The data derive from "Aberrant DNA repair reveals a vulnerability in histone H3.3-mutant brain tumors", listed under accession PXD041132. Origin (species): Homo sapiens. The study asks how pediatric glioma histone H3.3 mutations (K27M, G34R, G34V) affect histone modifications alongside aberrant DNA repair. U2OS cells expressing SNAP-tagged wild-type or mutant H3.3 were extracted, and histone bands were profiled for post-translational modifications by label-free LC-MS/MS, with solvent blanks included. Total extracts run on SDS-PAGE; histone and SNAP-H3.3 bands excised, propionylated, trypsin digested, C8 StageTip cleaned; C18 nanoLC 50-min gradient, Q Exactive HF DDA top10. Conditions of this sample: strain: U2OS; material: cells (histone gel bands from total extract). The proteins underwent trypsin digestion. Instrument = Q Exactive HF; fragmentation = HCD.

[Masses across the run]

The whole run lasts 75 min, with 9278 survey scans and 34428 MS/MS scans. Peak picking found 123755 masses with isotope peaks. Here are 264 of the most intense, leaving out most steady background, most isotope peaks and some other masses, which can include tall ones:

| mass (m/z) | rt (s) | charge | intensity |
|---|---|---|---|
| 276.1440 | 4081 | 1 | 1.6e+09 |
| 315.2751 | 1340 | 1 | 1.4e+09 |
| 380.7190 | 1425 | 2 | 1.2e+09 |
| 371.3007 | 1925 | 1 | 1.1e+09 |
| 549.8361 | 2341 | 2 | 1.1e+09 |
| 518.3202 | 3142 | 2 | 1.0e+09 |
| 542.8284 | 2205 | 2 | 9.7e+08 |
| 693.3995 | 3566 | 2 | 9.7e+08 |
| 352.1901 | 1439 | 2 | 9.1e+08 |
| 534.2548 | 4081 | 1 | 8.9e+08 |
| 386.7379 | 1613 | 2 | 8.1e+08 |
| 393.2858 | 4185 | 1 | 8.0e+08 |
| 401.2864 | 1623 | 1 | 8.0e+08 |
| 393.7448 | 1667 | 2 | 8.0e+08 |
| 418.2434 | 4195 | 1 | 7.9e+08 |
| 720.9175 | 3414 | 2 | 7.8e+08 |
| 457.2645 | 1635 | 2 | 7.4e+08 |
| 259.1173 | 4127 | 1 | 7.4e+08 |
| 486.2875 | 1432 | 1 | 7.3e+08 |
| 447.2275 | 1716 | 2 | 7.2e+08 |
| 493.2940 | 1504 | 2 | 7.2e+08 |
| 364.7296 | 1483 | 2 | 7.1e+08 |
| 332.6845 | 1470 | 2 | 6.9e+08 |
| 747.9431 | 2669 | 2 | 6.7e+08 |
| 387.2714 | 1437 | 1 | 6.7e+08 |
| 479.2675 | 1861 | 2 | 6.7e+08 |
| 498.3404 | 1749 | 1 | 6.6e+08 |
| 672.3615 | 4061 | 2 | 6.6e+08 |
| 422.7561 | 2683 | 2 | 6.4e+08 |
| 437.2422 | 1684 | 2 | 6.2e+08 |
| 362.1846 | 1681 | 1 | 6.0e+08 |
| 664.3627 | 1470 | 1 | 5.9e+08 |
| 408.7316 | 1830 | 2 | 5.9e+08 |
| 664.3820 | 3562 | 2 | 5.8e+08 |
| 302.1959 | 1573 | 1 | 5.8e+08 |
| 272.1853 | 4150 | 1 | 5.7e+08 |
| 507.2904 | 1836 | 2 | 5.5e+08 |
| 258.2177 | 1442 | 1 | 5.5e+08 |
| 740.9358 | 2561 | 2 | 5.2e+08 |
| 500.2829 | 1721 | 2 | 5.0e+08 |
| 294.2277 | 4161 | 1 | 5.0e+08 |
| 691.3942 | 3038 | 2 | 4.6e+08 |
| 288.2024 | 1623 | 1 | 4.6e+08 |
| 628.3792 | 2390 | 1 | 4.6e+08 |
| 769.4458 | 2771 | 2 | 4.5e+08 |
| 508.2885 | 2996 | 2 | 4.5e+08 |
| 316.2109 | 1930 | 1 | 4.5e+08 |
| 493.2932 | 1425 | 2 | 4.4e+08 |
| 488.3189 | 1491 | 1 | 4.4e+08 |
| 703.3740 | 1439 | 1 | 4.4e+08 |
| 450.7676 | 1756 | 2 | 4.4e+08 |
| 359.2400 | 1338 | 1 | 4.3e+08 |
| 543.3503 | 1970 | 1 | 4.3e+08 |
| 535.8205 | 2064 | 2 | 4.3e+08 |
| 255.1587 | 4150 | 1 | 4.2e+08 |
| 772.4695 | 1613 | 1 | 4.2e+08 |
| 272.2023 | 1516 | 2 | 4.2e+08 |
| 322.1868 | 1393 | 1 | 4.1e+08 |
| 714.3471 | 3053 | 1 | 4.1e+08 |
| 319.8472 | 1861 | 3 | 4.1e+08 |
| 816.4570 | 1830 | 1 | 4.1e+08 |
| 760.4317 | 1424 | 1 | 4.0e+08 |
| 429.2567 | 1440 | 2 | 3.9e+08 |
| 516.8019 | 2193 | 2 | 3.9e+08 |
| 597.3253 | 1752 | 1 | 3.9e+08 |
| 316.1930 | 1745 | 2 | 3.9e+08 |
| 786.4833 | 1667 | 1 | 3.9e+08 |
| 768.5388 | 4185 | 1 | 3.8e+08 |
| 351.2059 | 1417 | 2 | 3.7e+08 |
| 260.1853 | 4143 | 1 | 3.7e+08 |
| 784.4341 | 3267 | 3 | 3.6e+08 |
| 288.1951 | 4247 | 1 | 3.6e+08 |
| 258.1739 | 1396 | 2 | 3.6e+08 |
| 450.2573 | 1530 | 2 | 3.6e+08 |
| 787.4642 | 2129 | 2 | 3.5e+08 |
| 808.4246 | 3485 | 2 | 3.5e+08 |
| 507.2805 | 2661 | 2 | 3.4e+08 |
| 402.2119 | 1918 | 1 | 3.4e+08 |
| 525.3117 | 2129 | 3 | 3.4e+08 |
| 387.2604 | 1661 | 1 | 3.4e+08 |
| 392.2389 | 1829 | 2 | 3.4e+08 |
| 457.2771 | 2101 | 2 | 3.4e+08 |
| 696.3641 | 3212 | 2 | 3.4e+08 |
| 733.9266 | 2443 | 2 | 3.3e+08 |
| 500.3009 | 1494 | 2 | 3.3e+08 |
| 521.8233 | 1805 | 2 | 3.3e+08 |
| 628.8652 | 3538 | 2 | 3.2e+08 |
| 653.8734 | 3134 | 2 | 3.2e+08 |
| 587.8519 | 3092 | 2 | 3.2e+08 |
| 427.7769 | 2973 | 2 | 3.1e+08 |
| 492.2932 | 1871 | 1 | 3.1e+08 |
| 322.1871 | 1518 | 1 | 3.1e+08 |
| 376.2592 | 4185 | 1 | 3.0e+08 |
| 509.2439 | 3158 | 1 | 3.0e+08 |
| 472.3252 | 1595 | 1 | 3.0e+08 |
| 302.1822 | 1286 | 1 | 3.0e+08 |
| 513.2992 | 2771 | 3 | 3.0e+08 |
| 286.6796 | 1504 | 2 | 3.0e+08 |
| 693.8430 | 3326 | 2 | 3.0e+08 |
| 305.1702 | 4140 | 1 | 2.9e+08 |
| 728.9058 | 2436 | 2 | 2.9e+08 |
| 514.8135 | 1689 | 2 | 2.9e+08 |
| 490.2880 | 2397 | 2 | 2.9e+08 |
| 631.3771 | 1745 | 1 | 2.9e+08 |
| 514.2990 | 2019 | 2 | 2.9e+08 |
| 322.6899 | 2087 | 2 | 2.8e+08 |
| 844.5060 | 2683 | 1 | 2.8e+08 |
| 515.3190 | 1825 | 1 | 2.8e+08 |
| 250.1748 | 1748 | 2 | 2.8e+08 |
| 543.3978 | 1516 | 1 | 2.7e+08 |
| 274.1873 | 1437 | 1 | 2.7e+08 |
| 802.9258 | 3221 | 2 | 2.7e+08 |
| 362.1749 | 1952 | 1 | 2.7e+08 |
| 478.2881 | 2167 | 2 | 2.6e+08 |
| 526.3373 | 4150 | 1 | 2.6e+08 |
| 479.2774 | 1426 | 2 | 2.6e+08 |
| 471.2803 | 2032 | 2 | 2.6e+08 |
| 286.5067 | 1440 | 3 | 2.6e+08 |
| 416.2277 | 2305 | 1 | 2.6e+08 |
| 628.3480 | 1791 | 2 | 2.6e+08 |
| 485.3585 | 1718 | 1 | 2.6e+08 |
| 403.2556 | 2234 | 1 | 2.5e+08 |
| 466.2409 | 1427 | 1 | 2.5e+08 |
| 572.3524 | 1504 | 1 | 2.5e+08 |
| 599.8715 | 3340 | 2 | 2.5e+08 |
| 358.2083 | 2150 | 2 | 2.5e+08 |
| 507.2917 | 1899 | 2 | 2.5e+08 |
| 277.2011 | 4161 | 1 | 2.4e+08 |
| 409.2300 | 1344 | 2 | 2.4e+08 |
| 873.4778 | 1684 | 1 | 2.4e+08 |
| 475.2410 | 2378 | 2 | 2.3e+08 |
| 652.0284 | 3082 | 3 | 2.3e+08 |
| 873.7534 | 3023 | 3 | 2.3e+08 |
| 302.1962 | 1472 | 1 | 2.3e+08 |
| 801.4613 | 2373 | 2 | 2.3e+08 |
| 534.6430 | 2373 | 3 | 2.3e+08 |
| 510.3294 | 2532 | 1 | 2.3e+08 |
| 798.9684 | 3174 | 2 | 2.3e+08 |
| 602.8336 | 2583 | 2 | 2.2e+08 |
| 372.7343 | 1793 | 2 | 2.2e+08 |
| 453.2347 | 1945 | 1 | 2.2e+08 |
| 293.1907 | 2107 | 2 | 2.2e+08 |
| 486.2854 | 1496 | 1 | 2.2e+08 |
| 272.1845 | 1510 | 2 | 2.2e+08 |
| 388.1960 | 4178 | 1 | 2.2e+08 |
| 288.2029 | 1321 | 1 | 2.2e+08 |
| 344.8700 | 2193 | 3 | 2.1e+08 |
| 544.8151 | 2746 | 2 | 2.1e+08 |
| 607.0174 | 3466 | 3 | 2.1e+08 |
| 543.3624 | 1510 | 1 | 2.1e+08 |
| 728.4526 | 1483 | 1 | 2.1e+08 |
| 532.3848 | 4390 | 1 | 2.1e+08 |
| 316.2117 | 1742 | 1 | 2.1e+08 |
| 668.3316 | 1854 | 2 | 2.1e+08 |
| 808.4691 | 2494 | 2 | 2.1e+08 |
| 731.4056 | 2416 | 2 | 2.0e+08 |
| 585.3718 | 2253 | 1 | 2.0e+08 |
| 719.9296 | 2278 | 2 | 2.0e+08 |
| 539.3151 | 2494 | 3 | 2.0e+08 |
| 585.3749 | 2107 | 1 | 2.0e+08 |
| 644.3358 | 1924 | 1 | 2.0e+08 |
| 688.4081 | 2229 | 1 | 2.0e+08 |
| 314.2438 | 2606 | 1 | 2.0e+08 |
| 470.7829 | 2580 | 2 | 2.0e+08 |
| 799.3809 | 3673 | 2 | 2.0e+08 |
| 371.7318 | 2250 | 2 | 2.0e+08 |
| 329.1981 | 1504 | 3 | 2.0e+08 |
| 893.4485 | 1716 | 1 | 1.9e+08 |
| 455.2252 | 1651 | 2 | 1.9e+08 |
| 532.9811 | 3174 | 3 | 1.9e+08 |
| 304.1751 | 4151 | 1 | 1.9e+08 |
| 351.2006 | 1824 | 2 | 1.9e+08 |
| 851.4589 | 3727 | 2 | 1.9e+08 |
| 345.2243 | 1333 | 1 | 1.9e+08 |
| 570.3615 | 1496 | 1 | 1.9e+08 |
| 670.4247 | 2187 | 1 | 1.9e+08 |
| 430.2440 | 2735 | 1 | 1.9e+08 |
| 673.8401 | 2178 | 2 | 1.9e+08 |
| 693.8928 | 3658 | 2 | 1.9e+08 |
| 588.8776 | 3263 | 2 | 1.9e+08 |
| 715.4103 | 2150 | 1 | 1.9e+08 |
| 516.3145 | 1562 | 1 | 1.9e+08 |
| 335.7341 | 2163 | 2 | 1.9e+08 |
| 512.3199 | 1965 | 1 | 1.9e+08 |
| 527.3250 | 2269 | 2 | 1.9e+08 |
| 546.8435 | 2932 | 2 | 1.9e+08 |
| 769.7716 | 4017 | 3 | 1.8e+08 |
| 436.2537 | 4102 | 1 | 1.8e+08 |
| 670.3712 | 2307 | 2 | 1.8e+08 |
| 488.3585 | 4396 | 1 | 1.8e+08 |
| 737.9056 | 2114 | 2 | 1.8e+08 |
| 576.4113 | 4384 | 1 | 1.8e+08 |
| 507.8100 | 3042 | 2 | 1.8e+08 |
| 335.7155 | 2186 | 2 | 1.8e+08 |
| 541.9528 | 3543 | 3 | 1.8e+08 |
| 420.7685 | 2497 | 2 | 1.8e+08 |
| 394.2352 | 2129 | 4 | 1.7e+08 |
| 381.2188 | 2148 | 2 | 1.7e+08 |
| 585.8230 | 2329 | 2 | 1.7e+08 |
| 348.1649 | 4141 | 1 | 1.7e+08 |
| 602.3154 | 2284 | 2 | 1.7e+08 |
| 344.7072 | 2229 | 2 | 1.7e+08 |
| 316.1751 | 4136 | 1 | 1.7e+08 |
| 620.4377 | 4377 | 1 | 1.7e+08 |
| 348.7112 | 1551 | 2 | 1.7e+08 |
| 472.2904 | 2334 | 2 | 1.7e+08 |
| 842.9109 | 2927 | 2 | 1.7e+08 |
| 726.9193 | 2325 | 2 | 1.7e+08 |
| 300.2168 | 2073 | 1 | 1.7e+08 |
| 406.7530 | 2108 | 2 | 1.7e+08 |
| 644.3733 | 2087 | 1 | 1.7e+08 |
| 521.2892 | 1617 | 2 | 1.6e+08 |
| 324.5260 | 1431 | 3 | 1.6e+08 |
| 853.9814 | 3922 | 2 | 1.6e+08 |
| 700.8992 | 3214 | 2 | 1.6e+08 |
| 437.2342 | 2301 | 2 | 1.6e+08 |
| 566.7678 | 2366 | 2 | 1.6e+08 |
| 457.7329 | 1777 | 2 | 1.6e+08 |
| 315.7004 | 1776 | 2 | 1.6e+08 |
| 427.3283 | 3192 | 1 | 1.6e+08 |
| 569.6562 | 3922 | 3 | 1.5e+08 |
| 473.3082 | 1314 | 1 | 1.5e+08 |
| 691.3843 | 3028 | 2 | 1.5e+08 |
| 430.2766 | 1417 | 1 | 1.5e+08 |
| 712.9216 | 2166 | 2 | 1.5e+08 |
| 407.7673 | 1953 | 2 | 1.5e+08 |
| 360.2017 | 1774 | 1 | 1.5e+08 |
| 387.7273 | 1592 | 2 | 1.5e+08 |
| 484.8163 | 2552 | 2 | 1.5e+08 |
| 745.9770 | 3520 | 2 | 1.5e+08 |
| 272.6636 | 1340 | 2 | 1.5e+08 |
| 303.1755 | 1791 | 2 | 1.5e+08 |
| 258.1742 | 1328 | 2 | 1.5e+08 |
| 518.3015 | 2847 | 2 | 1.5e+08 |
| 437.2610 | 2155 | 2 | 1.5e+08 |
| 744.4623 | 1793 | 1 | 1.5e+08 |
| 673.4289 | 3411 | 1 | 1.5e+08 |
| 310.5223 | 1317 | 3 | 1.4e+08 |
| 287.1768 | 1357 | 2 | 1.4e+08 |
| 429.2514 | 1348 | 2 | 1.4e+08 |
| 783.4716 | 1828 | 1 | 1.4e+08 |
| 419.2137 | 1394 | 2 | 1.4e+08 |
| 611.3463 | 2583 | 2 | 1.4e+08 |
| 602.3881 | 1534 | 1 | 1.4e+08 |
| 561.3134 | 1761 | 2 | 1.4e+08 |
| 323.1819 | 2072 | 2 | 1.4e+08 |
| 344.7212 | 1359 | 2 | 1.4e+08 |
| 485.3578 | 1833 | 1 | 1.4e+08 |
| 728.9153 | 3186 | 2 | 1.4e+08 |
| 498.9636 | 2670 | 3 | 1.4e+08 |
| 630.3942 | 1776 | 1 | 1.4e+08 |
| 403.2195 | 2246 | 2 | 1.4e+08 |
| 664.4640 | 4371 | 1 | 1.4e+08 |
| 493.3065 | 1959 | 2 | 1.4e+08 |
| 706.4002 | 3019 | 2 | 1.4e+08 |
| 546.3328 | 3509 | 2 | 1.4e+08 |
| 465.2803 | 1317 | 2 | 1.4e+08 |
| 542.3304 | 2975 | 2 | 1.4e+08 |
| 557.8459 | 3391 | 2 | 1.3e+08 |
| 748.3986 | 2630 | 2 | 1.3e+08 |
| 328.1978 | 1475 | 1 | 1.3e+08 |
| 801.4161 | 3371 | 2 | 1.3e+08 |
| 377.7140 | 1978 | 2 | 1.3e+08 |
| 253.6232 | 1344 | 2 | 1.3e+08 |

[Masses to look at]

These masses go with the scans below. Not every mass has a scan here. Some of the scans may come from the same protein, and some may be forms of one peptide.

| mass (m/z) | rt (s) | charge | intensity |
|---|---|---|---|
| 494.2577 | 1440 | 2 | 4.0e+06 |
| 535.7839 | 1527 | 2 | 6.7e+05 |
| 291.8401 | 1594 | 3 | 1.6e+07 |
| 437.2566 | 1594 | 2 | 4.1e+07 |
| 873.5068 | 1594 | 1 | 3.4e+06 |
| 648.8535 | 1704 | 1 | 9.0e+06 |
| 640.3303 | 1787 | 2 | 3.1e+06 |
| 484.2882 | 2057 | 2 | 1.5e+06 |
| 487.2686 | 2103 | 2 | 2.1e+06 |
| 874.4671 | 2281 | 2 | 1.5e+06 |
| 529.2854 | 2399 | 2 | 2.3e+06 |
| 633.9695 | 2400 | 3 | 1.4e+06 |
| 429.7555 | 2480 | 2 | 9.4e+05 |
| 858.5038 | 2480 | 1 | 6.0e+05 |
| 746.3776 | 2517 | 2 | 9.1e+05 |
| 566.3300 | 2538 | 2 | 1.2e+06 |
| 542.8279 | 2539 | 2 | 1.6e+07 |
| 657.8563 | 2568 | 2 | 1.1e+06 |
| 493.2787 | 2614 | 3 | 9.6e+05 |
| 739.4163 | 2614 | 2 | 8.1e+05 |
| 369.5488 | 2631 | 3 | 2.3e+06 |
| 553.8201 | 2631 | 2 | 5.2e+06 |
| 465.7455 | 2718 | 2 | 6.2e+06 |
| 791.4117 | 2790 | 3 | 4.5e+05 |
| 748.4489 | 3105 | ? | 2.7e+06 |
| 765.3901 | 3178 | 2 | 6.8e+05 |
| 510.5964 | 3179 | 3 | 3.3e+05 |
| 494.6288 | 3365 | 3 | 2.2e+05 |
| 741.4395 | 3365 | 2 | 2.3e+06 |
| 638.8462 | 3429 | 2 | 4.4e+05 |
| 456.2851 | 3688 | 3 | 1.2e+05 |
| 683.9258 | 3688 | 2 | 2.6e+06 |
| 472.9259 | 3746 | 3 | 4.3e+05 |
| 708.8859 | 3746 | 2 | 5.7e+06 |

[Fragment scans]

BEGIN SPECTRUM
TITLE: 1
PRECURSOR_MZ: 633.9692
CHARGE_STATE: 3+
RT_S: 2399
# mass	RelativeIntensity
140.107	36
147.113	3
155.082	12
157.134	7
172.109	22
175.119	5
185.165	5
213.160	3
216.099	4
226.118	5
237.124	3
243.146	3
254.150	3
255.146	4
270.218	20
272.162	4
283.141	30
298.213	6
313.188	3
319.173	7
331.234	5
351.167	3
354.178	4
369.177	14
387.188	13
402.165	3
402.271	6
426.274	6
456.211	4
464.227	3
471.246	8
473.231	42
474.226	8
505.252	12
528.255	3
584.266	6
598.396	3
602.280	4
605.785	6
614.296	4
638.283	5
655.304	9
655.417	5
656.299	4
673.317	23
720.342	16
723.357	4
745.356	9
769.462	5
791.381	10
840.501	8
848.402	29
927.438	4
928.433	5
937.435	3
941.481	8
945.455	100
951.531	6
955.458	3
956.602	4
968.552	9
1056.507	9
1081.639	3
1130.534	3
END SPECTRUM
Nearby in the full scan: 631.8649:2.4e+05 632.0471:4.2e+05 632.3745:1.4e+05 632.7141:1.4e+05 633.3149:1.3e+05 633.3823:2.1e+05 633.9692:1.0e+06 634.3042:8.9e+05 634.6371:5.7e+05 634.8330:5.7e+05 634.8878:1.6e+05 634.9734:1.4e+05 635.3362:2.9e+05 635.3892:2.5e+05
Match: DSK[Propionyl]SQAPGQPGASQWGSR, probable
Assigned peaks:
155.082 int(PG)
175.119 y1
216.099 int(SQ)
226.118 int(QP)
254.150 int(SK[Propionyl]-H2O)
272.162 int(SK[Propionyl])
283.141 int(PGQ)
319.173 y3
354.178 int(QAPG)
369.177 b3-H2O
387.188 b3
456.211 b4-H2O
464.227 y9-H2O 2+
473.231 y9 2+
505.252 y4
528.255 y10-H2O 2+
584.266 b5-H2O
602.280 b5
605.785 y12-NH3 2+
614.296 y12 2+
655.304 b6-H2O
673.317 b6
720.342 y6
791.381 y7
848.402 y8
927.438 y9-H2O
928.433 y9-NH3
937.435 b9-H2O
945.455 y9
955.458 b9
1130.534 y11

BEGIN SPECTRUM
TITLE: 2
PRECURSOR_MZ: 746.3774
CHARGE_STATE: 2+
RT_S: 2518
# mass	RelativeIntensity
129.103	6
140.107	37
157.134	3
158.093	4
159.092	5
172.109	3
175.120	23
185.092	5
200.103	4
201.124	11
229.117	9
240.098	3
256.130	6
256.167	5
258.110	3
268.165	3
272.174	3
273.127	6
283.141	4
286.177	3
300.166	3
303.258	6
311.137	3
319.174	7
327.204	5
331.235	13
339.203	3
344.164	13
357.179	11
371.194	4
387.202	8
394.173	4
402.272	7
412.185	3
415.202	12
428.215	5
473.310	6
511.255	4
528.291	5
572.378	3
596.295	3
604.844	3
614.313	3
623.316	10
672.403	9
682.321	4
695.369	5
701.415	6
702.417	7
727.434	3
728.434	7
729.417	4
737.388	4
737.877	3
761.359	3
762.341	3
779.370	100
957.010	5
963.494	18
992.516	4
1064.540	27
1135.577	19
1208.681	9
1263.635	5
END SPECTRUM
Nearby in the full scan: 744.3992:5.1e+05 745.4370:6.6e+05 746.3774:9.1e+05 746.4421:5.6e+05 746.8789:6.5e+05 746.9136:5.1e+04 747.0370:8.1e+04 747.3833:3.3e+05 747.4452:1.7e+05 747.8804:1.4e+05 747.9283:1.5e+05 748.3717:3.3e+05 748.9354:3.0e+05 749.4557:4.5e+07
Match: VEQATK[Propionyl]PSFESGR, probable
Assigned peaks:
158.093 y1-NH3
172.109 int(QA-CO)
175.120 y1
185.092 int(PS)
200.103 int(QA)
201.124 a2
229.117 b2
240.098 int(EQ-H2O)
258.110 int(EQ)
268.165 int(TK[Propionyl]-H2O)
286.177 int(TK[Propionyl])
319.174 y3
357.179 b3
428.215 b4
511.255 b5-H2O
623.316 y11-H2O 2+
682.321 y6
695.369 b6-H2O
761.359 y7-H2O
762.341 y7-NH3
779.370 y7
963.494 y8
1064.540 y9
1135.577 y10
1263.635 y11

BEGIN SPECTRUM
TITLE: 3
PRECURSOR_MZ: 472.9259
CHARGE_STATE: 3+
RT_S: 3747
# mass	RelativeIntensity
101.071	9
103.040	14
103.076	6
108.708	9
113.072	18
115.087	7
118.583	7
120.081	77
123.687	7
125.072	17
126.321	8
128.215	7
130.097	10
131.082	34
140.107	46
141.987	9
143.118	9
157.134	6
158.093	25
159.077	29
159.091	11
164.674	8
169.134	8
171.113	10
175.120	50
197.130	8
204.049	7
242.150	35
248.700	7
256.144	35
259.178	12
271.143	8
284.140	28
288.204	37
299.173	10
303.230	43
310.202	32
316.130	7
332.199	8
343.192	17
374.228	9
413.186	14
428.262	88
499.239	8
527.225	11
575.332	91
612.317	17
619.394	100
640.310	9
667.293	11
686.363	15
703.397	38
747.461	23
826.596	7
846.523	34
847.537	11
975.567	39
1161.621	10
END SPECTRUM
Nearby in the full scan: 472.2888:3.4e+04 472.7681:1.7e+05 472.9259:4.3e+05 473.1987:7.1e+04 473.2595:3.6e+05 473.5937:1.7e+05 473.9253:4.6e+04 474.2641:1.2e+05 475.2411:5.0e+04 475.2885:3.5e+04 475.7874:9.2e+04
Match: GTPWEGGLFK[Propionyl]LR, probable
Assigned peaks:
120.081 immonium F
131.082 a2
158.093 y1-NH3
159.077 b2
159.091 immonium W
175.120 y1
288.204 y2
310.202 y4 2+
413.186 int(PWE)
527.225 int(PWEGG)
619.394 y4
640.310 int(PWEGGL)
667.293 b7-H2O
846.523 y7
975.567 y8

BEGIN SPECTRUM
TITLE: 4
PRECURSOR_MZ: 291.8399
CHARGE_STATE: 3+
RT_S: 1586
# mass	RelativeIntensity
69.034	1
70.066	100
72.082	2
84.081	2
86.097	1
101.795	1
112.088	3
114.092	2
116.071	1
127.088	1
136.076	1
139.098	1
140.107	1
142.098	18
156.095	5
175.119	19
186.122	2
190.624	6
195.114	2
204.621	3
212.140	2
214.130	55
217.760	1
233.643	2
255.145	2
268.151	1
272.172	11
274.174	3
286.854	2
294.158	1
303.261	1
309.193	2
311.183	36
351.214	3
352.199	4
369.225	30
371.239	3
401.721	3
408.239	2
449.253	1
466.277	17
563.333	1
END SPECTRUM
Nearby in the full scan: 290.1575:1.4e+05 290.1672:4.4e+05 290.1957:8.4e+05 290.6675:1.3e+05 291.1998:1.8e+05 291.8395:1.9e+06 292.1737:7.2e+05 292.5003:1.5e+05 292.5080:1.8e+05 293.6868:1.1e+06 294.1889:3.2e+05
Match: RGPPPPPR, confident
Assigned peaks:
70.066 immonium P
112.088 immonium R-NH3
156.095 b3 2+
175.119 y1
195.114 int(PP)
204.621 b4 2+
214.130 b2
233.643 y4 2+
255.145 y2-NH3
272.172 y2
294.158 b3-NH3
311.183 b3
351.214 y3-H2O
352.199 y3-NH3
369.225 y3
408.239 b4
449.253 y4-NH3
466.277 y4
563.333 y5

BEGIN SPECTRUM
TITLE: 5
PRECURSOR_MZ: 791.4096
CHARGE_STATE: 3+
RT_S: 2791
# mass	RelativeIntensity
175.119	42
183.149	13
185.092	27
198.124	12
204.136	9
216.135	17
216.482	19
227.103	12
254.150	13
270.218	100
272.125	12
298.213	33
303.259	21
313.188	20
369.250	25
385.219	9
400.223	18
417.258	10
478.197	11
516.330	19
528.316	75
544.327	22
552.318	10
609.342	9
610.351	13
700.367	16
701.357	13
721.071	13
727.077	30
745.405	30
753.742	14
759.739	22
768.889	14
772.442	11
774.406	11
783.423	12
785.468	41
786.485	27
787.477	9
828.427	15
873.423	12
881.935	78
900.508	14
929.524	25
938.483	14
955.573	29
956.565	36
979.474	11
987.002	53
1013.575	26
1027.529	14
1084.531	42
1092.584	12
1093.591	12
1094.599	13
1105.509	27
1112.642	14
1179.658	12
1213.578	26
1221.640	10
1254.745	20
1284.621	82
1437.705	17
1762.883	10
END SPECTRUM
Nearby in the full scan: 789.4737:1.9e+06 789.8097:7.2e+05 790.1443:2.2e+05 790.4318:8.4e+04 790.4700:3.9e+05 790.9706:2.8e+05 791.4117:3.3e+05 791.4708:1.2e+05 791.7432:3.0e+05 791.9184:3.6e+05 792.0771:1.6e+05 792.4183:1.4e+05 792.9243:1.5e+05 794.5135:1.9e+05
Match: SPSKPLPEVTDEYK[Propionyl]NDVKNR, probable
Assigned peaks:
175.119 y1
185.092 b2
272.125 b3
313.188 int(PSK)
400.223 b4
417.258 y3
516.330 y4
610.351 b6
745.405 y6
768.889 y12 2+
873.423 y14-NH3 2+
881.935 y14 2+
929.524 y7
938.483 y15 2+
987.002 y16 2+
1092.584 y8
1093.591 y8 13C
1094.599 y8 13C2
1221.640 y9
1437.705 y11
1762.883 y14

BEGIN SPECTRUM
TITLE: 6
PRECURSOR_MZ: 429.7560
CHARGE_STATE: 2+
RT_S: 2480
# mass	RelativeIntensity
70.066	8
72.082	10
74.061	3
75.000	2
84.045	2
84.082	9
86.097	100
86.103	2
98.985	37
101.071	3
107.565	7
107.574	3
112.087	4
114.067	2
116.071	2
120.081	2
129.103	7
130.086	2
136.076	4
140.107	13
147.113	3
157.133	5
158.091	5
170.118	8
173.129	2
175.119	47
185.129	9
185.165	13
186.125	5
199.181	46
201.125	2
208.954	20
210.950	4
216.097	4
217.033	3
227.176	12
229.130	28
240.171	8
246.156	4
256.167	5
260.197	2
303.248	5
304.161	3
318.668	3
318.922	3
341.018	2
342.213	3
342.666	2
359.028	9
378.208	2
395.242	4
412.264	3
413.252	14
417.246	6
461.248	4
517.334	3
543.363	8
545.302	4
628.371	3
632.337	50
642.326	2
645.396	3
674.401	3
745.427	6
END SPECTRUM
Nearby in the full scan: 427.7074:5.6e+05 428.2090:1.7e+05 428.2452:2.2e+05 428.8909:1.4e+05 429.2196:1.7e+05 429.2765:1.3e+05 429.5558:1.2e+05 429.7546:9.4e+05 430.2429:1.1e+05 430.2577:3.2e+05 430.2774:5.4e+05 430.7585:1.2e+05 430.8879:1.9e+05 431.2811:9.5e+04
Match: LLSQLER, probable
Assigned peaks:
84.045 immonium E-H2O
86.097 immonium L/I
101.071 immonium Q
112.087 immonium R-NH3
158.091 y1-NH3
173.129 int(LS-CO)
175.119 y1
199.181 a2
201.125 int(LS)
216.097 int(SQ)
227.176 b2
304.161 y2
417.246 y3
545.302 y4
632.337 y5
745.427 y6

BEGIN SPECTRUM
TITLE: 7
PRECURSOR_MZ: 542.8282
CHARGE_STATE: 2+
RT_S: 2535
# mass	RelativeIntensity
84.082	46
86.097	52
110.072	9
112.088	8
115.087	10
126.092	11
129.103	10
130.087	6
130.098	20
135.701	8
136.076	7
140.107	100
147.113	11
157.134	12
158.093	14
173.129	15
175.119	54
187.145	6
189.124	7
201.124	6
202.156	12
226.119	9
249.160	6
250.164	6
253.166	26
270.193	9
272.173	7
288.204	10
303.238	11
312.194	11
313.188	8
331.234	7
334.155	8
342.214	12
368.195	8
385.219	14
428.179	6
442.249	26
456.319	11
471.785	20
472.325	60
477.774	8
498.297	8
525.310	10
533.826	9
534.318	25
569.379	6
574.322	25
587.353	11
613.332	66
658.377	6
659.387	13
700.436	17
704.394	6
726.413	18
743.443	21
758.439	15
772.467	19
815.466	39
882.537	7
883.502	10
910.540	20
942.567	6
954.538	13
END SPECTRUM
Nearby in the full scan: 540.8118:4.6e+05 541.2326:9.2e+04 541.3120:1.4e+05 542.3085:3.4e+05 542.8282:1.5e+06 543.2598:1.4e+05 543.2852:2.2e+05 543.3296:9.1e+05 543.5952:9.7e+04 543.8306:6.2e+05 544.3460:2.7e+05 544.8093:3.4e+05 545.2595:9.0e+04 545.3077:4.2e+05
Match: IRDIDLK[Propionyl]R, probable
Assigned peaks:
86.097 immonium L/I
112.088 immonium R-NH3
158.093 y1-NH3
175.119 y1
253.166 b2-NH3
270.193 b2
342.214 y2-NH3
368.195 b3-NH3
385.219 b3
472.325 y3
477.774 y7-NH3 2+
533.826 p-H2O 2+
534.318 p-NH3 2+
587.353 y4
613.332 b5
700.436 y5
726.413 b6
815.466 y6
910.540 b7
954.538 y7-NH3

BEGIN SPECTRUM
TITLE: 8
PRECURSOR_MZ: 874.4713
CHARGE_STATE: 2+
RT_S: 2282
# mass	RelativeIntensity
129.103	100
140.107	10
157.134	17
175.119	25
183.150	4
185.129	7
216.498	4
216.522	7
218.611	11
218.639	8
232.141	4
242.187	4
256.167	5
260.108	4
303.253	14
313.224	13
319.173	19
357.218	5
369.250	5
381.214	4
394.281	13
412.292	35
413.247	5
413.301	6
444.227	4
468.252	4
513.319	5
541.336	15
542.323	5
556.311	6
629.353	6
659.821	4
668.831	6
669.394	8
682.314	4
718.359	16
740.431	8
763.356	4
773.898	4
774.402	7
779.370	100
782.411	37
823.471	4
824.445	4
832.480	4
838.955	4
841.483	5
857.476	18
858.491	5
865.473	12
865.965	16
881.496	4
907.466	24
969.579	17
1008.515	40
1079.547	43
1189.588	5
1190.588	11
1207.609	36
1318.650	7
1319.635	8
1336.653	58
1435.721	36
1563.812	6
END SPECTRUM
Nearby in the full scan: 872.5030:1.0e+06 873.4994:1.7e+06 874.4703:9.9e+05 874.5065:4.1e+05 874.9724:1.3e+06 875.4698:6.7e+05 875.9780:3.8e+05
Compared with scan 2, this peptide measures about 256.19 Da heavier. The peaks in common include scan 2's y1, y3, y6 and y7.
Match: AIKVEQATKPSFESGR, confident
Assigned peaks:
157.134 a2
175.119 y1
185.129 b2
232.141 y2
242.187 int(IK)
313.224 b3
319.173 y3
394.281 b4-H2O
412.292 b4
541.336 b5
659.821 y12-H2O 2+
668.831 y12 2+
669.394 b6
682.314 y6
718.359 y13 2+
740.431 b7
773.898 y14-NH3 2+
779.370 y7
782.411 y14 2+
823.471 b8-H2O
824.445 b8-NH3
838.955 y15 2+
841.483 b8
865.473 p-H2O 2+
865.965 p-NH3 2+
907.466 y8
969.579 b9
1008.515 y9
1079.547 y10
1189.588 y11-H2O
1190.588 y11-NH3
1207.609 y11
1318.650 y12-H2O
1319.635 y12-NH3
1336.653 y12
1435.721 y13
1563.812 y14

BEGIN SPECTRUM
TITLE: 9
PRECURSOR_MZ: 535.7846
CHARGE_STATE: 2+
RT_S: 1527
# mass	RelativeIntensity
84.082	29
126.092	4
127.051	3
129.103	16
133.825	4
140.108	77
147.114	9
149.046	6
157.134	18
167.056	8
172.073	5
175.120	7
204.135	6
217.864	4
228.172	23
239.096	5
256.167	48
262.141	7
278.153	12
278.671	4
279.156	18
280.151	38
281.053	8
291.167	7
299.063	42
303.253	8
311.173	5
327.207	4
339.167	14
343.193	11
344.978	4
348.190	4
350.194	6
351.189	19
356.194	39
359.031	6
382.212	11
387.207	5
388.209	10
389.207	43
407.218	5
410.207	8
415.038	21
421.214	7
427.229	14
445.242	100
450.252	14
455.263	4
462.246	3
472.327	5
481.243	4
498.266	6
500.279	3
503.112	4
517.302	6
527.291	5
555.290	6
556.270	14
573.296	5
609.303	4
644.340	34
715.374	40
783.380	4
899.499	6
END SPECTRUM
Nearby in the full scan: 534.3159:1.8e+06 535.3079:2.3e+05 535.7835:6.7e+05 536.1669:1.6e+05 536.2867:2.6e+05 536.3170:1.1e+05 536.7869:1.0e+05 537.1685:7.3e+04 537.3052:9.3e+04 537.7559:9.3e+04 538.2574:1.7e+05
Match: GNK[Propionyl]AAQPGSGK, probable
Assigned peaks:
84.082 immonium K-NH3
129.103 y1-H2O
147.114 y1
172.073 b2
204.135 y2
278.153 y6-H2O 2+
291.167 y3
339.167 b3-NH3
348.190 y4
356.194 b3
410.207 b4-NH3
427.229 b4
445.242 y5
450.252 y9 2+
455.263 int(K[Propionyl]AAQ)
481.243 b5-NH3
498.266 b5
555.290 y6-H2O
556.270 y6-NH3
573.296 y6
609.303 b6-NH3
644.340 y7
715.374 y8
899.499 y9

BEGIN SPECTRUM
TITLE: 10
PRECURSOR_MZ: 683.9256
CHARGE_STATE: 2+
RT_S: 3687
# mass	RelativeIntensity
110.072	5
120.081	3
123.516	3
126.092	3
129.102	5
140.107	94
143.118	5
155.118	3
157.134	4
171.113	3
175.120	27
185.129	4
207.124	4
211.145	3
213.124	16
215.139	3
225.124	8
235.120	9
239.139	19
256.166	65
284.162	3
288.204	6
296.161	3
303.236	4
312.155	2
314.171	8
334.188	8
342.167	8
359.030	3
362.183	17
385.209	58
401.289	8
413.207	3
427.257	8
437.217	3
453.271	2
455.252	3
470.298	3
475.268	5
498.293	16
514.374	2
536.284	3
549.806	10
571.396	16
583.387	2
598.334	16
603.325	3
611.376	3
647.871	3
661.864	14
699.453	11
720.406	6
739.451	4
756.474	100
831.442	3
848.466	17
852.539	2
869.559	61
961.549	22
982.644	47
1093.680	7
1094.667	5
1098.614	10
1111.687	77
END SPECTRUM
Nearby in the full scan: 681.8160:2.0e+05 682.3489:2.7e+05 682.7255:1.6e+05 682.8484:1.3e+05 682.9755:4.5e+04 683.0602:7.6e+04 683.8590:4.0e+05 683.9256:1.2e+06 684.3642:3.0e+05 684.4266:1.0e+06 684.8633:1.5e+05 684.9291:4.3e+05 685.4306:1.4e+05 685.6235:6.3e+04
Match: AK[Propionyl]ELLGQGLLLR, probable
Assigned peaks:
143.118 int(LG-CO)
171.113 int(LG)
175.120 y1
239.139 b2-NH3
256.166 b2
288.204 y2
296.161 int(K[Propionyl]E-H2O)
314.171 int(K[Propionyl]E)
385.209 b3
401.289 y3
427.257 int(K[Propionyl]EL)
470.298 a4
475.268 b9-NH3 2+
498.293 b4
514.374 y4
571.396 y5
583.387 a5
611.376 b5
699.453 y6
739.451 y7-NH3
756.474 y7
852.539 y8-NH3
869.559 y8
982.644 y9
1093.680 y10-H2O
1094.667 y10-NH3
1111.687 y10

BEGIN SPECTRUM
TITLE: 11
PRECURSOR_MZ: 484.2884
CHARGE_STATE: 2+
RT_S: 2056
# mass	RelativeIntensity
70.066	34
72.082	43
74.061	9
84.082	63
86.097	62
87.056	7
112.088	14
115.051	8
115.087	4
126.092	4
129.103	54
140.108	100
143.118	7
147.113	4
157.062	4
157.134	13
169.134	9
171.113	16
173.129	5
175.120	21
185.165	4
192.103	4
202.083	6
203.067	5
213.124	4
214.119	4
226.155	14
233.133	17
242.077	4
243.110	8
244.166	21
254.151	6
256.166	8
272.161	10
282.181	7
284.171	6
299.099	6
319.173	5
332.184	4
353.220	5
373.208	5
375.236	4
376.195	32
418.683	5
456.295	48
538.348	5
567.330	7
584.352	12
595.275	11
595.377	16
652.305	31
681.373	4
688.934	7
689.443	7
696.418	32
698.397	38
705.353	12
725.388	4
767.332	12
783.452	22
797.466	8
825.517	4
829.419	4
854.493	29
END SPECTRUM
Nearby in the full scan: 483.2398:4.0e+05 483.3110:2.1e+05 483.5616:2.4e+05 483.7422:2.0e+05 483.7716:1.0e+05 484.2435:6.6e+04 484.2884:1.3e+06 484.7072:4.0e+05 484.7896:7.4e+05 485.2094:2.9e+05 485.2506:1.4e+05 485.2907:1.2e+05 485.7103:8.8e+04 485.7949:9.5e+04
Match: IGVNQPK[Propionyl]R, probable
Assigned peaks:
70.066 immonium P
72.082 immonium V
86.097 immonium L/I
87.056 immonium N
112.088 immonium R-NH3
143.118 a2
171.113 b2
175.120 y1
456.295 y3
567.330 y4-NH3
584.352 y4
681.373 y5-NH3
698.397 y5
797.466 y6
854.493 y7

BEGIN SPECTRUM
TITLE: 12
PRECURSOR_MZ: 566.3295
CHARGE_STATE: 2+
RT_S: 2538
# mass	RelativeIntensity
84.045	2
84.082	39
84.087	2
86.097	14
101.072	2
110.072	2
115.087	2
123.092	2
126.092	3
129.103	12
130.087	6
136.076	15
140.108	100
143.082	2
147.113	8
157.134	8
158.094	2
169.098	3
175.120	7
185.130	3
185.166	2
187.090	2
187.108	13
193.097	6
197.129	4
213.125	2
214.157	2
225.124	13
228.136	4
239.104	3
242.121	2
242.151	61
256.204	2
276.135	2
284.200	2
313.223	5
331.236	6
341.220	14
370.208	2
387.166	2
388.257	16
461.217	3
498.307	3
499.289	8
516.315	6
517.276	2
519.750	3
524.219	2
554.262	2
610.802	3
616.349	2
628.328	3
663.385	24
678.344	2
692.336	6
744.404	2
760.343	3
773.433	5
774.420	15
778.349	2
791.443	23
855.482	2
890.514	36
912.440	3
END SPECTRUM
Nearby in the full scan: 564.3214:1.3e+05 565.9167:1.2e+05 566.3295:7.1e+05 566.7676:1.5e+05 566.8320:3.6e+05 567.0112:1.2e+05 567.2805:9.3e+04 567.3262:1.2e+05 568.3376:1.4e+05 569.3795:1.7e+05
Match: GK[Propionyl]VQFQGK[Propionyl]K, probable
Assigned peaks:
84.045 immonium Q-NH3
84.082 immonium K-NH3
101.072 immonium Q
129.103 y1-H2O
130.087 y1-NH3
147.113 y1
214.157 a2
225.124 b2-NH3
228.136 int(VQ)
242.151 b2
256.204 int(K[Propionyl]V-CO)
276.135 int(QF)
284.200 int(K[Propionyl]V)
313.223 a3
331.236 y2
341.220 b3
370.208 int(QGK[Propionyl])
388.257 y3
461.217 int(QFQG)
498.307 y4-H2O
499.289 y4-NH3
516.315 y4
517.276 int(FQGK[Propionyl])
616.349 b5
663.385 y5
744.404 b6
774.420 y6-NH3
791.443 y6
890.514 y7

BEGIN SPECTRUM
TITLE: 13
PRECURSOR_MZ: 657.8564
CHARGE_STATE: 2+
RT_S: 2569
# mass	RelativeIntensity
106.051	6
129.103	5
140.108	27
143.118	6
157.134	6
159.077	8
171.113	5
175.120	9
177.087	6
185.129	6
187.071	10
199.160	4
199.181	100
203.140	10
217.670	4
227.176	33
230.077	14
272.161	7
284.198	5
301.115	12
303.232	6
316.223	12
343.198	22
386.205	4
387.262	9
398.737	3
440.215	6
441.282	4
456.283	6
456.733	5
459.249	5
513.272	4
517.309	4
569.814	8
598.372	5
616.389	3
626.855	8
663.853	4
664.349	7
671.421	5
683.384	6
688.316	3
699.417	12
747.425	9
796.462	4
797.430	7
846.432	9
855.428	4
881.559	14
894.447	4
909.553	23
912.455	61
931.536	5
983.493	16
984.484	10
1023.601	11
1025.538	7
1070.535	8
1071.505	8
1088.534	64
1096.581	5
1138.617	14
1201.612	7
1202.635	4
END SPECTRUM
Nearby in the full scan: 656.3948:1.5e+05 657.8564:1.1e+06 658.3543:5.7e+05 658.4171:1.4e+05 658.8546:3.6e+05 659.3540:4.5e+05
Match: LLGGTRTPINDAS, confident
Assigned peaks:
106.051 y1
143.118 int(LG-CO)
159.077 y2-H2O
171.113 int(LG)
177.087 y2
187.071 int(DA)
199.181 a2
227.176 b2
230.077 int(ND)
284.198 b3
301.115 int(NDA)
398.737 b8 2+
440.215 int(PIND)
569.814 b11 2+
598.372 b6
671.421 a7
699.417 b7
796.462 b8
855.428 y8-H2O
881.559 a9
909.553 b9
1023.601 b10
1070.535 y11-H2O
1071.505 y11-NH3
1088.534 y11
1138.617 b11
1201.612 y12

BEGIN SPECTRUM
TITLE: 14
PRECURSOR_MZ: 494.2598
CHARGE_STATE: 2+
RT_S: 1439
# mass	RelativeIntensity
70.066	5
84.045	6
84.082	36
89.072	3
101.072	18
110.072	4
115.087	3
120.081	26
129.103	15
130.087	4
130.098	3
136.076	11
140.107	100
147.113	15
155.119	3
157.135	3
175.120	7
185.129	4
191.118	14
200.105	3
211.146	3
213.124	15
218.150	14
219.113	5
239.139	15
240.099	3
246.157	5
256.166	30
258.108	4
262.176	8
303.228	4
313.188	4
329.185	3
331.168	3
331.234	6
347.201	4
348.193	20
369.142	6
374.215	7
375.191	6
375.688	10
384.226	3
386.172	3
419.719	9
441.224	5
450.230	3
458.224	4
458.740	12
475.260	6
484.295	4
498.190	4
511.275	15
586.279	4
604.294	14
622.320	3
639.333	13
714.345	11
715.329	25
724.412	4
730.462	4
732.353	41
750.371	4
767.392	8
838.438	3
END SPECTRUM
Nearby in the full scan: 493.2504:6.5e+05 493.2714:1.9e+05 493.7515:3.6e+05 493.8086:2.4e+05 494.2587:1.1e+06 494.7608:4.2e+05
Match: AK[Propionyl]QEQEAK, probable
Assigned peaks:
84.045 immonium E-H2O
84.082 immonium K-NH3
101.072 immonium Q
129.103 y1-H2O
130.087 y1-NH3
147.113 y1
218.150 y2
239.139 b2-NH3
256.166 b2
329.185 y3-H2O
384.226 b3
450.230 y7-NH3 2+
458.224 y4-NH3
458.740 y7 2+
586.279 y5-H2O
604.294 y5
714.345 y6-H2O
715.329 y6-NH3
732.353 y6

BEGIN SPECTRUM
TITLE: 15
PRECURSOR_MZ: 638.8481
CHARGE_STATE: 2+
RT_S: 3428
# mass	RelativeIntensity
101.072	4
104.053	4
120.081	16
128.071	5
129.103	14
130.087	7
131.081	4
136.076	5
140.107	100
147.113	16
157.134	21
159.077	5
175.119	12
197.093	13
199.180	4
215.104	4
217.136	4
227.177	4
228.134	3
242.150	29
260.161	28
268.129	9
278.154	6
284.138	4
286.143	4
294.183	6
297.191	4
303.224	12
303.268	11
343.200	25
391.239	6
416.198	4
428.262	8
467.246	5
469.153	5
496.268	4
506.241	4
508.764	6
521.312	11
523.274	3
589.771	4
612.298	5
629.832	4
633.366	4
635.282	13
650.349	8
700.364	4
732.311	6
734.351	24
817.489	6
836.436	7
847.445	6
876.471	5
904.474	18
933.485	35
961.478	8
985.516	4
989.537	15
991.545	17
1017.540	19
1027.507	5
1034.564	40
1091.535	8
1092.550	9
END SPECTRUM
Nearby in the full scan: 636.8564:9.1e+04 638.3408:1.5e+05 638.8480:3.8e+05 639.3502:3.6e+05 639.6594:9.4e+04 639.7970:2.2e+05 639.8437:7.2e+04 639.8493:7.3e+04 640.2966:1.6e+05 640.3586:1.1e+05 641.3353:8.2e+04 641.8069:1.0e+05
Match: K[Propionyl]GTPWEGGLFK as its M+1 isotope, possible
Assigned peaks:
120.081 immonium F
129.103 y1-H2O
130.087 y1-NH3
147.113 y1
157.134 a1
228.134 int(GGL)
242.150 b2
294.183 y2
343.200 b3
467.246 y8 2+
508.764 y9-H2O 2+
521.312 y5
629.832 p-NH3 2+
650.349 y6
836.436 y7
933.485 y8

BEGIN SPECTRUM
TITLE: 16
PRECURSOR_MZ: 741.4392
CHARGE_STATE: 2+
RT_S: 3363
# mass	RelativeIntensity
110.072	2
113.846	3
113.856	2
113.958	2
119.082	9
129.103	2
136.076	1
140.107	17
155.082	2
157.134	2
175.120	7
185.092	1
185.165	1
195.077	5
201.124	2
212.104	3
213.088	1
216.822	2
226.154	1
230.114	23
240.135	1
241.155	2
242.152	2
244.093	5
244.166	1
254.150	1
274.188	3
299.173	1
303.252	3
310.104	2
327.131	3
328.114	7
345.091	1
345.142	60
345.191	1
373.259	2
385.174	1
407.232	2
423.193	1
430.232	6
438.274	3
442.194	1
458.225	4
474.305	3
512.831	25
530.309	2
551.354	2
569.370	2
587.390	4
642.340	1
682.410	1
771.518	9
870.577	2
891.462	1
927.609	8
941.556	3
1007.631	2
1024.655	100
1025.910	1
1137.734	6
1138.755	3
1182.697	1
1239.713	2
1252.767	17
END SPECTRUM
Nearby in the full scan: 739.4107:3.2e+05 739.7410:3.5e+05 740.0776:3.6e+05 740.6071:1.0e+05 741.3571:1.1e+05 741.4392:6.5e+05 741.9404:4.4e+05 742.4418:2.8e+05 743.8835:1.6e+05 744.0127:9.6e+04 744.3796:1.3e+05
Match: TQDLPGVK[Propionyl]LTVVR, probable
Assigned peaks:
155.082 int(PG)
175.120 y1
201.124 int(TV)
212.104 b2-H2O
213.088 b2-NH3
230.114 b2
244.093 int(QD)
254.150 int(PGV)
274.188 y2
327.131 b3-H2O
328.114 b3-NH3
345.142 b3
373.259 y3
430.232 a4
438.274 int(PGVK[Propionyl])
458.225 b4
474.305 y4
512.831 y9 2+
551.354 int(PGVK[Propionyl]L)
569.370 y10 2+
587.390 y5
682.410 y12-NH3 2+
771.518 y6
870.577 y7
927.609 y8
1007.631 y9-NH3
1024.655 y9
1137.734 y10
1252.767 y11

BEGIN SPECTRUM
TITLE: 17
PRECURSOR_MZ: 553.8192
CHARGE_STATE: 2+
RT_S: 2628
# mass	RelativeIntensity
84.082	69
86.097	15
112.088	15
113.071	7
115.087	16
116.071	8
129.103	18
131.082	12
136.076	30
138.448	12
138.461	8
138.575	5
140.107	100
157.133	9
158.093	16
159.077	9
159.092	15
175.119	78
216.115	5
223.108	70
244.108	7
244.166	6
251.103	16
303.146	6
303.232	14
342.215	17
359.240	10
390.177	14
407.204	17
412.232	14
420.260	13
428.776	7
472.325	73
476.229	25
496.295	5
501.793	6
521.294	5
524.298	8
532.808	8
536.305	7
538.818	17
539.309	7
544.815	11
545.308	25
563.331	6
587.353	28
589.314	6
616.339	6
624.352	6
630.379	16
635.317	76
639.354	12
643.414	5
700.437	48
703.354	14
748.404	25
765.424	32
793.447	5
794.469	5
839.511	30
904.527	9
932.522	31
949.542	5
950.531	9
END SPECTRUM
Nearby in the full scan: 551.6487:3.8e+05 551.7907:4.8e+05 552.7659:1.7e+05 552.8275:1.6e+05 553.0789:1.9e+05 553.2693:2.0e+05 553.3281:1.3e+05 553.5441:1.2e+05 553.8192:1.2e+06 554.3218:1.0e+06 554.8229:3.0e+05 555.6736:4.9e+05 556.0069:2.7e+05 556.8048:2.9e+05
Match: SYRLDIK[Propionyl]R, probable
Assigned peaks:
86.097 immonium L/I
112.088 immonium R-NH3
136.076 immonium Y
158.093 y1-NH3
175.119 y1
223.108 a2
251.103 b2
342.215 y2-NH3
359.240 y2
390.177 b3-NH3
407.204 b3
420.260 y6-NH3 2+
428.776 y6 2+
472.325 y3
501.793 y7-NH3 2+
544.815 p-H2O 2+
545.308 p-NH3 2+
587.353 y4
635.317 b5
700.437 y5
748.404 b6
839.511 y6-NH3
904.527 a7
932.522 b7

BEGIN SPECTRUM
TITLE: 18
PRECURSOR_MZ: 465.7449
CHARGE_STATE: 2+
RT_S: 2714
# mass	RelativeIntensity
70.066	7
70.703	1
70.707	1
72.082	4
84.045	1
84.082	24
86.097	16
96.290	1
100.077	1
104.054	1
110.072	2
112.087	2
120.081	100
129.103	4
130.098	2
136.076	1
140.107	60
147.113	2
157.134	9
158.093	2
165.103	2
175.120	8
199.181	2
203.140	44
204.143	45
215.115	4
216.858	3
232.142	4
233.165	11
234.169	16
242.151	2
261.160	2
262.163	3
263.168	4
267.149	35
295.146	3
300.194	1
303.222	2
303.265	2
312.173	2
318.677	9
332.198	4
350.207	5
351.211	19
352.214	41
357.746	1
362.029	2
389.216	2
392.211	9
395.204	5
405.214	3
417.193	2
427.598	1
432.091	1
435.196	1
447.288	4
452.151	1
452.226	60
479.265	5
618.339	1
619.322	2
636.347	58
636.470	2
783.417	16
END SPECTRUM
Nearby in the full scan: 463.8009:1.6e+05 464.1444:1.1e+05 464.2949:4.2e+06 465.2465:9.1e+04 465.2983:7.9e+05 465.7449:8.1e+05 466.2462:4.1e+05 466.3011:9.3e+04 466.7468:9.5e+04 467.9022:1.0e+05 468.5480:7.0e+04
Match: FFK[Propionyl]GYGR, probable
Assigned peaks:
112.087 immonium R-NH3
120.081 immonium F
136.076 immonium Y
158.093 y1-NH3
175.120 y1
215.115 y2-NH3
232.142 y2
242.151 int(K[Propionyl]G)
267.149 a2
295.146 b2
318.677 y5 2+
332.198 int(FK[Propionyl])
389.216 int(FK[Propionyl]G)
392.211 y6 2+
395.204 y3
405.214 int(K[Propionyl]GY)
435.196 y4-NH3
452.226 y4
479.265 b3
619.322 y5-NH3
636.347 y5
783.417 y6

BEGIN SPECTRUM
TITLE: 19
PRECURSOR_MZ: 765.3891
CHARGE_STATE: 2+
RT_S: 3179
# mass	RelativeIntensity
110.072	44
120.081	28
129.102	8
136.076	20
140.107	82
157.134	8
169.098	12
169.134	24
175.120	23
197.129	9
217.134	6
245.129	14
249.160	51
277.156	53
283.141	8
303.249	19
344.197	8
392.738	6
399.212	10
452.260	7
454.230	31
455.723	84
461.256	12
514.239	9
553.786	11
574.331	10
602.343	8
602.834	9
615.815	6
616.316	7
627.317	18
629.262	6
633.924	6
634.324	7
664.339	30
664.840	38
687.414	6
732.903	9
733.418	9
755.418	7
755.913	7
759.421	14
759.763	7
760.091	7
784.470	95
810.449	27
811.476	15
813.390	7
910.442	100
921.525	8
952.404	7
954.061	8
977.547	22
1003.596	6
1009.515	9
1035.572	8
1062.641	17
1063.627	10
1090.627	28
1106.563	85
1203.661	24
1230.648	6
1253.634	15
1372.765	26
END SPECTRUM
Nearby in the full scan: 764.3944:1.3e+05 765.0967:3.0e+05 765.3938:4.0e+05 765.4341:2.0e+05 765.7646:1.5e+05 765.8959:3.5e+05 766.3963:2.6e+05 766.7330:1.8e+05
Match: YLFPVPK[Propionyl]DDSHR, probable
Assigned peaks:
110.072 immonium H
120.081 immonium F
136.076 immonium Y
169.134 int(PV-CO)
175.120 y1
197.129 int(PV)
217.134 int(FP-CO)
245.129 int(FP)
249.160 a2
277.156 b2
344.197 int(FPV)
399.212 y3
455.723 y7 2+
514.239 y4
553.786 y9 2+
602.343 b5-H2O
627.317 y10 2+
629.262 y5
813.390 y6
910.442 y7
1009.515 y8
1106.563 y9
1253.634 y10

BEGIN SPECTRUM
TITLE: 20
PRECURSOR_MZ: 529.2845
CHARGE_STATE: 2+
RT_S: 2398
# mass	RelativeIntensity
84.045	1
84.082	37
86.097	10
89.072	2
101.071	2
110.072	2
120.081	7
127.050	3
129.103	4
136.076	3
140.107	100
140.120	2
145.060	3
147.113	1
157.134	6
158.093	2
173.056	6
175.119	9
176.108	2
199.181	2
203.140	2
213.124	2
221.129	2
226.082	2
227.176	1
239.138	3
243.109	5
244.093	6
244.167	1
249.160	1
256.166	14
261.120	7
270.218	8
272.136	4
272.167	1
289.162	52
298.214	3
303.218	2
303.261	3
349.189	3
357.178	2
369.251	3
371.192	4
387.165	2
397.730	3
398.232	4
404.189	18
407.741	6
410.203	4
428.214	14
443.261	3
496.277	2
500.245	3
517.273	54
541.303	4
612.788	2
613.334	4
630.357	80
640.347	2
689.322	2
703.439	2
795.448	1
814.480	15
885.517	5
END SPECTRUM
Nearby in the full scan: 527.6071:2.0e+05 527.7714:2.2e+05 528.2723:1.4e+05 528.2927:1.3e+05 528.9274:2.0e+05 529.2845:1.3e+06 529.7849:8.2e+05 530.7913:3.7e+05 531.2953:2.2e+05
Match: GDAK[Propionyl]ILDNR, probable
Assigned peaks:
86.097 immonium L/I
145.060 a2
158.093 y1-NH3
173.056 b2
175.119 y1
199.181 int(IL-CO)
226.082 b3-H2O
227.176 int(IL)
244.093 b3
256.166 int(AK[Propionyl])
270.218 int(K[Propionyl]I-CO)
272.136 y2-NH3
289.162 y2
298.214 int(K[Propionyl]I)
369.251 int(AK[Propionyl]I)
371.192 int(DAK[Propionyl])
387.165 y3-NH3
404.189 y3
407.741 y6 2+
410.203 b4-H2O
428.214 b4
443.261 y7 2+
500.245 y4-NH3
517.273 y4
541.303 b5
613.334 y5-NH3
630.357 y5
814.480 y6
885.517 y7

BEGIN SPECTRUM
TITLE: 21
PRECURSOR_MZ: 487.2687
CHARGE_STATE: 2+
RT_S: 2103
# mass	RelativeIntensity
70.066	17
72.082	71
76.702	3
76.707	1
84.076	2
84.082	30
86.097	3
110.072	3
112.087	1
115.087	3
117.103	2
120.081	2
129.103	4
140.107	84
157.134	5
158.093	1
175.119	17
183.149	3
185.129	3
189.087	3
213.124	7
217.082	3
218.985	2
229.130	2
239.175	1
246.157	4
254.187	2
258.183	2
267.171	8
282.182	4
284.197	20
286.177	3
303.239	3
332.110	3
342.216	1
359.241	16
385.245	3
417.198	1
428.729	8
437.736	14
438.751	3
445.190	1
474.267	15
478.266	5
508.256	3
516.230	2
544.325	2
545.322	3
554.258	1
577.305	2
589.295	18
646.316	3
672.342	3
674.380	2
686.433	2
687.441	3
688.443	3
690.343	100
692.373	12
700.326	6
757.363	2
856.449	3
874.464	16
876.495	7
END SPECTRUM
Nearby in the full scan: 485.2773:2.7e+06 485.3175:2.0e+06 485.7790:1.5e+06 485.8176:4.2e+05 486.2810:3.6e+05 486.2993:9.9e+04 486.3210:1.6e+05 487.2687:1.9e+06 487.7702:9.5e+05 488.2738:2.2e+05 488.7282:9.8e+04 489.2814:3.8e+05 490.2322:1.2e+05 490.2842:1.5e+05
Match: VK[Propionyl]TDDIAR, probable
Assigned peaks:
72.082 immonium V
86.097 immonium L/I
112.087 immonium R-NH3
157.134 int(IA-CO)
158.093 y1-NH3
175.119 y1
185.129 int(IA)
189.087 int(TD-CO)
217.082 int(TD)
229.130 y2-NH3
246.157 y2
258.183 int(K[Propionyl]T-CO)
267.171 b2-NH3
284.197 b2
286.177 int(K[Propionyl]T)
332.110 int(TDD)
342.216 y3-NH3
359.241 y3
385.245 b3
428.729 y7-H2O 2+
437.736 y7 2+
474.267 y4
478.266 p-H2O 2+
516.230 int(K[Propionyl]TDD)
589.295 y5
690.343 y6
856.449 y7-H2O
874.464 y7

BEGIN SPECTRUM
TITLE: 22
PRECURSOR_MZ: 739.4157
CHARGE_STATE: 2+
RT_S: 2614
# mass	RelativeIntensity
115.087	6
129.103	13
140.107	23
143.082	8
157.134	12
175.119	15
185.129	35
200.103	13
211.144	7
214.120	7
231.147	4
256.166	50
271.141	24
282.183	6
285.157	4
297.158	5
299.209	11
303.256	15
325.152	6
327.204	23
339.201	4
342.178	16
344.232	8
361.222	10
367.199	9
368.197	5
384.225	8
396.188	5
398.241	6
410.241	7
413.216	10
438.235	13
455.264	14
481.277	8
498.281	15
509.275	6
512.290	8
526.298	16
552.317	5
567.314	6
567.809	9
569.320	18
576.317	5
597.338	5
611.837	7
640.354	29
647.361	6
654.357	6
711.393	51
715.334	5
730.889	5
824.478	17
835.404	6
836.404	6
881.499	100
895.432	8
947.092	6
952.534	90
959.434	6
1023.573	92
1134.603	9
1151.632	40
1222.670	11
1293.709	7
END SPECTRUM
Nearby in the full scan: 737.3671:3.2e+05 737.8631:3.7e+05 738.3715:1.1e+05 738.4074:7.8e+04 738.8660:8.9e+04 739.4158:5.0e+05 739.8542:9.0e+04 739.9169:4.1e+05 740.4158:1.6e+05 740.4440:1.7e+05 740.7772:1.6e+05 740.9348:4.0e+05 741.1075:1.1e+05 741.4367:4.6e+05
Match: LAAAQAAGLAAAHSVR, confident
Assigned peaks:
115.087 int(AA-CO)
143.082 int(AA)
157.134 a2
175.119 y1
185.129 b2
200.103 int(AQ)
214.120 int(AAA)
256.166 b3
271.141 int(AAQ)
299.209 a4
327.204 b4
342.178 int(AAAQ)
361.222 y3
438.235 b5-NH3
455.264 b5
498.281 y4
509.275 b6-NH3
512.290 y11 2+
526.298 b6
567.314 y12-H2O 2+
567.809 y12-NH3 2+
569.320 y5
576.317 y12 2+
597.338 b7
611.837 y13 2+
640.354 y6
647.361 y14 2+
654.357 b8
711.393 y7
824.478 y8
881.499 y9
952.534 y10
1023.573 y11
1134.603 y12-NH3
1151.632 y12
1222.670 y13
1293.709 y14

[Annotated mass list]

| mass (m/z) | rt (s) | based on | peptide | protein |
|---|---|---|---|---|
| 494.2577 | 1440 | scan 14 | AK[Propionyl]QEQEAK | SSB |
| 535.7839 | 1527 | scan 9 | GNK[Propionyl]AAQPGSGK | SSB |
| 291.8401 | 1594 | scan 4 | RGPPPPPR | RBMX (or a close relative) |
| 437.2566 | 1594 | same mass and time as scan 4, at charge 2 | RGPPPPPR | RBMX (or a close relative) |
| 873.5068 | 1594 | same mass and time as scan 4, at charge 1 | RGPPPPPR | RBMX (or a close relative) |
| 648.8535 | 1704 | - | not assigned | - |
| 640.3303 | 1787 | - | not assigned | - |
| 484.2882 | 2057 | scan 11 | IGVNQPK[Propionyl]R | CCT2 |
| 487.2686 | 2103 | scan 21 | VK[Propionyl]TDDIAR | FAM98B |
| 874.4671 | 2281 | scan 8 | AIKVEQATKPSFESGR | RBMX |
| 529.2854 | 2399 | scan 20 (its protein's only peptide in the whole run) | GDAK[Propionyl]ILDNR | MPI (rests on one peptide) |
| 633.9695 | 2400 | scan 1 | DSK[Propionyl]SQAPGQPGASQWGSR | DAZAP1 |
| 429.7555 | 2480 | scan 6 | LLSQLER | - |
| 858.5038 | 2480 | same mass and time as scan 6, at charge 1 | LLSQLER | - |
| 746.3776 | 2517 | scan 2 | VEQATK[Propionyl]PSFESGR | RBMX |
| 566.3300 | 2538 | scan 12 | GK[Propionyl]VQFQGK[Propionyl]K | SSB |
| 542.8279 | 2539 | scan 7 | IRDIDLK[Propionyl]R | SRSF5 |
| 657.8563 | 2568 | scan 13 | LLGGTRTPINDAS | SLC35F6 |
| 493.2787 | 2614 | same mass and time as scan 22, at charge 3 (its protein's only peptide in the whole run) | LAAAQAAGLAAAHSVR | BLOC1S3 (rests on one peptide) |
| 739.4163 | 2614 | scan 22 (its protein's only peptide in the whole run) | LAAAQAAGLAAAHSVR | BLOC1S3 (rests on one peptide) |
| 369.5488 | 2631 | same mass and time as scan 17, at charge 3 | SYRLDIK[Propionyl]R | HAT1 |
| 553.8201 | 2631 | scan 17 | SYRLDIK[Propionyl]R | HAT1 |
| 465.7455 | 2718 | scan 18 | FFK[Propionyl]GYGR | SRSF5 |
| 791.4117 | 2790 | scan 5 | SPSKPLPEVTDEYK[Propionyl]NDVKNR | SSB |
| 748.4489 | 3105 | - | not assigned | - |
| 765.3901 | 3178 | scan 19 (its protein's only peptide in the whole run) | YLFPVPK[Propionyl]DDSHR | IMP4 (rests on one peptide) |
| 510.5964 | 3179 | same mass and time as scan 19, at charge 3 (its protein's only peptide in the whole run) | YLFPVPK[Propionyl]DDSHR | IMP4 (rests on one peptide) |
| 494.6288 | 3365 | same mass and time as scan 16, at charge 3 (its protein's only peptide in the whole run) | TQDLPGVK[Propionyl]LTVVR | MRPS12 (rests on one peptide) |
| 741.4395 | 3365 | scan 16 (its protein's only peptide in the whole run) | TQDLPGVK[Propionyl]LTVVR | MRPS12 (rests on one peptide) |
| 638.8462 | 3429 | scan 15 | K[Propionyl]GTPWEGGLFK as its M+1 isotope (only a guess) | UBE2I, if the peptide is right |
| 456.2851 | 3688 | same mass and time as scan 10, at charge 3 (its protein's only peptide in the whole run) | AK[Propionyl]ELLGQGLLLR | EIF3CL (or a close relative) (rests on one peptide) |
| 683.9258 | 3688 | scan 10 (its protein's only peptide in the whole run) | AK[Propionyl]ELLGQGLLLR | EIF3CL (or a close relative) (rests on one peptide) |
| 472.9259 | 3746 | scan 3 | GTPWEGGLFK[Propionyl]LR | UBE2I |
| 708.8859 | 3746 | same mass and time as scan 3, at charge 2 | GTPWEGGLFK[Propionyl]LR | UBE2I |

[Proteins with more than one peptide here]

- Scans 2, 4 and 8: 3 peptides of RNA-binding motif protein, X chromosome (RBMX, P38159). These scans cover residues 78-101 of its 391 residues. 1 of the peptides could also come from a close relative.
- Scans 5, 9, 12 and 14: 4 peptides of Lupus La protein (SSB, P05455). These scans cover residues 92-111, 207-214 and 342-361 of its 408 residues.
- Scans 7 and 18: 2 peptides of Serine/arginine-rich splicing factor 5 (SRSF5, Q13243). These scans cover residues 23-37 of its 272 residues.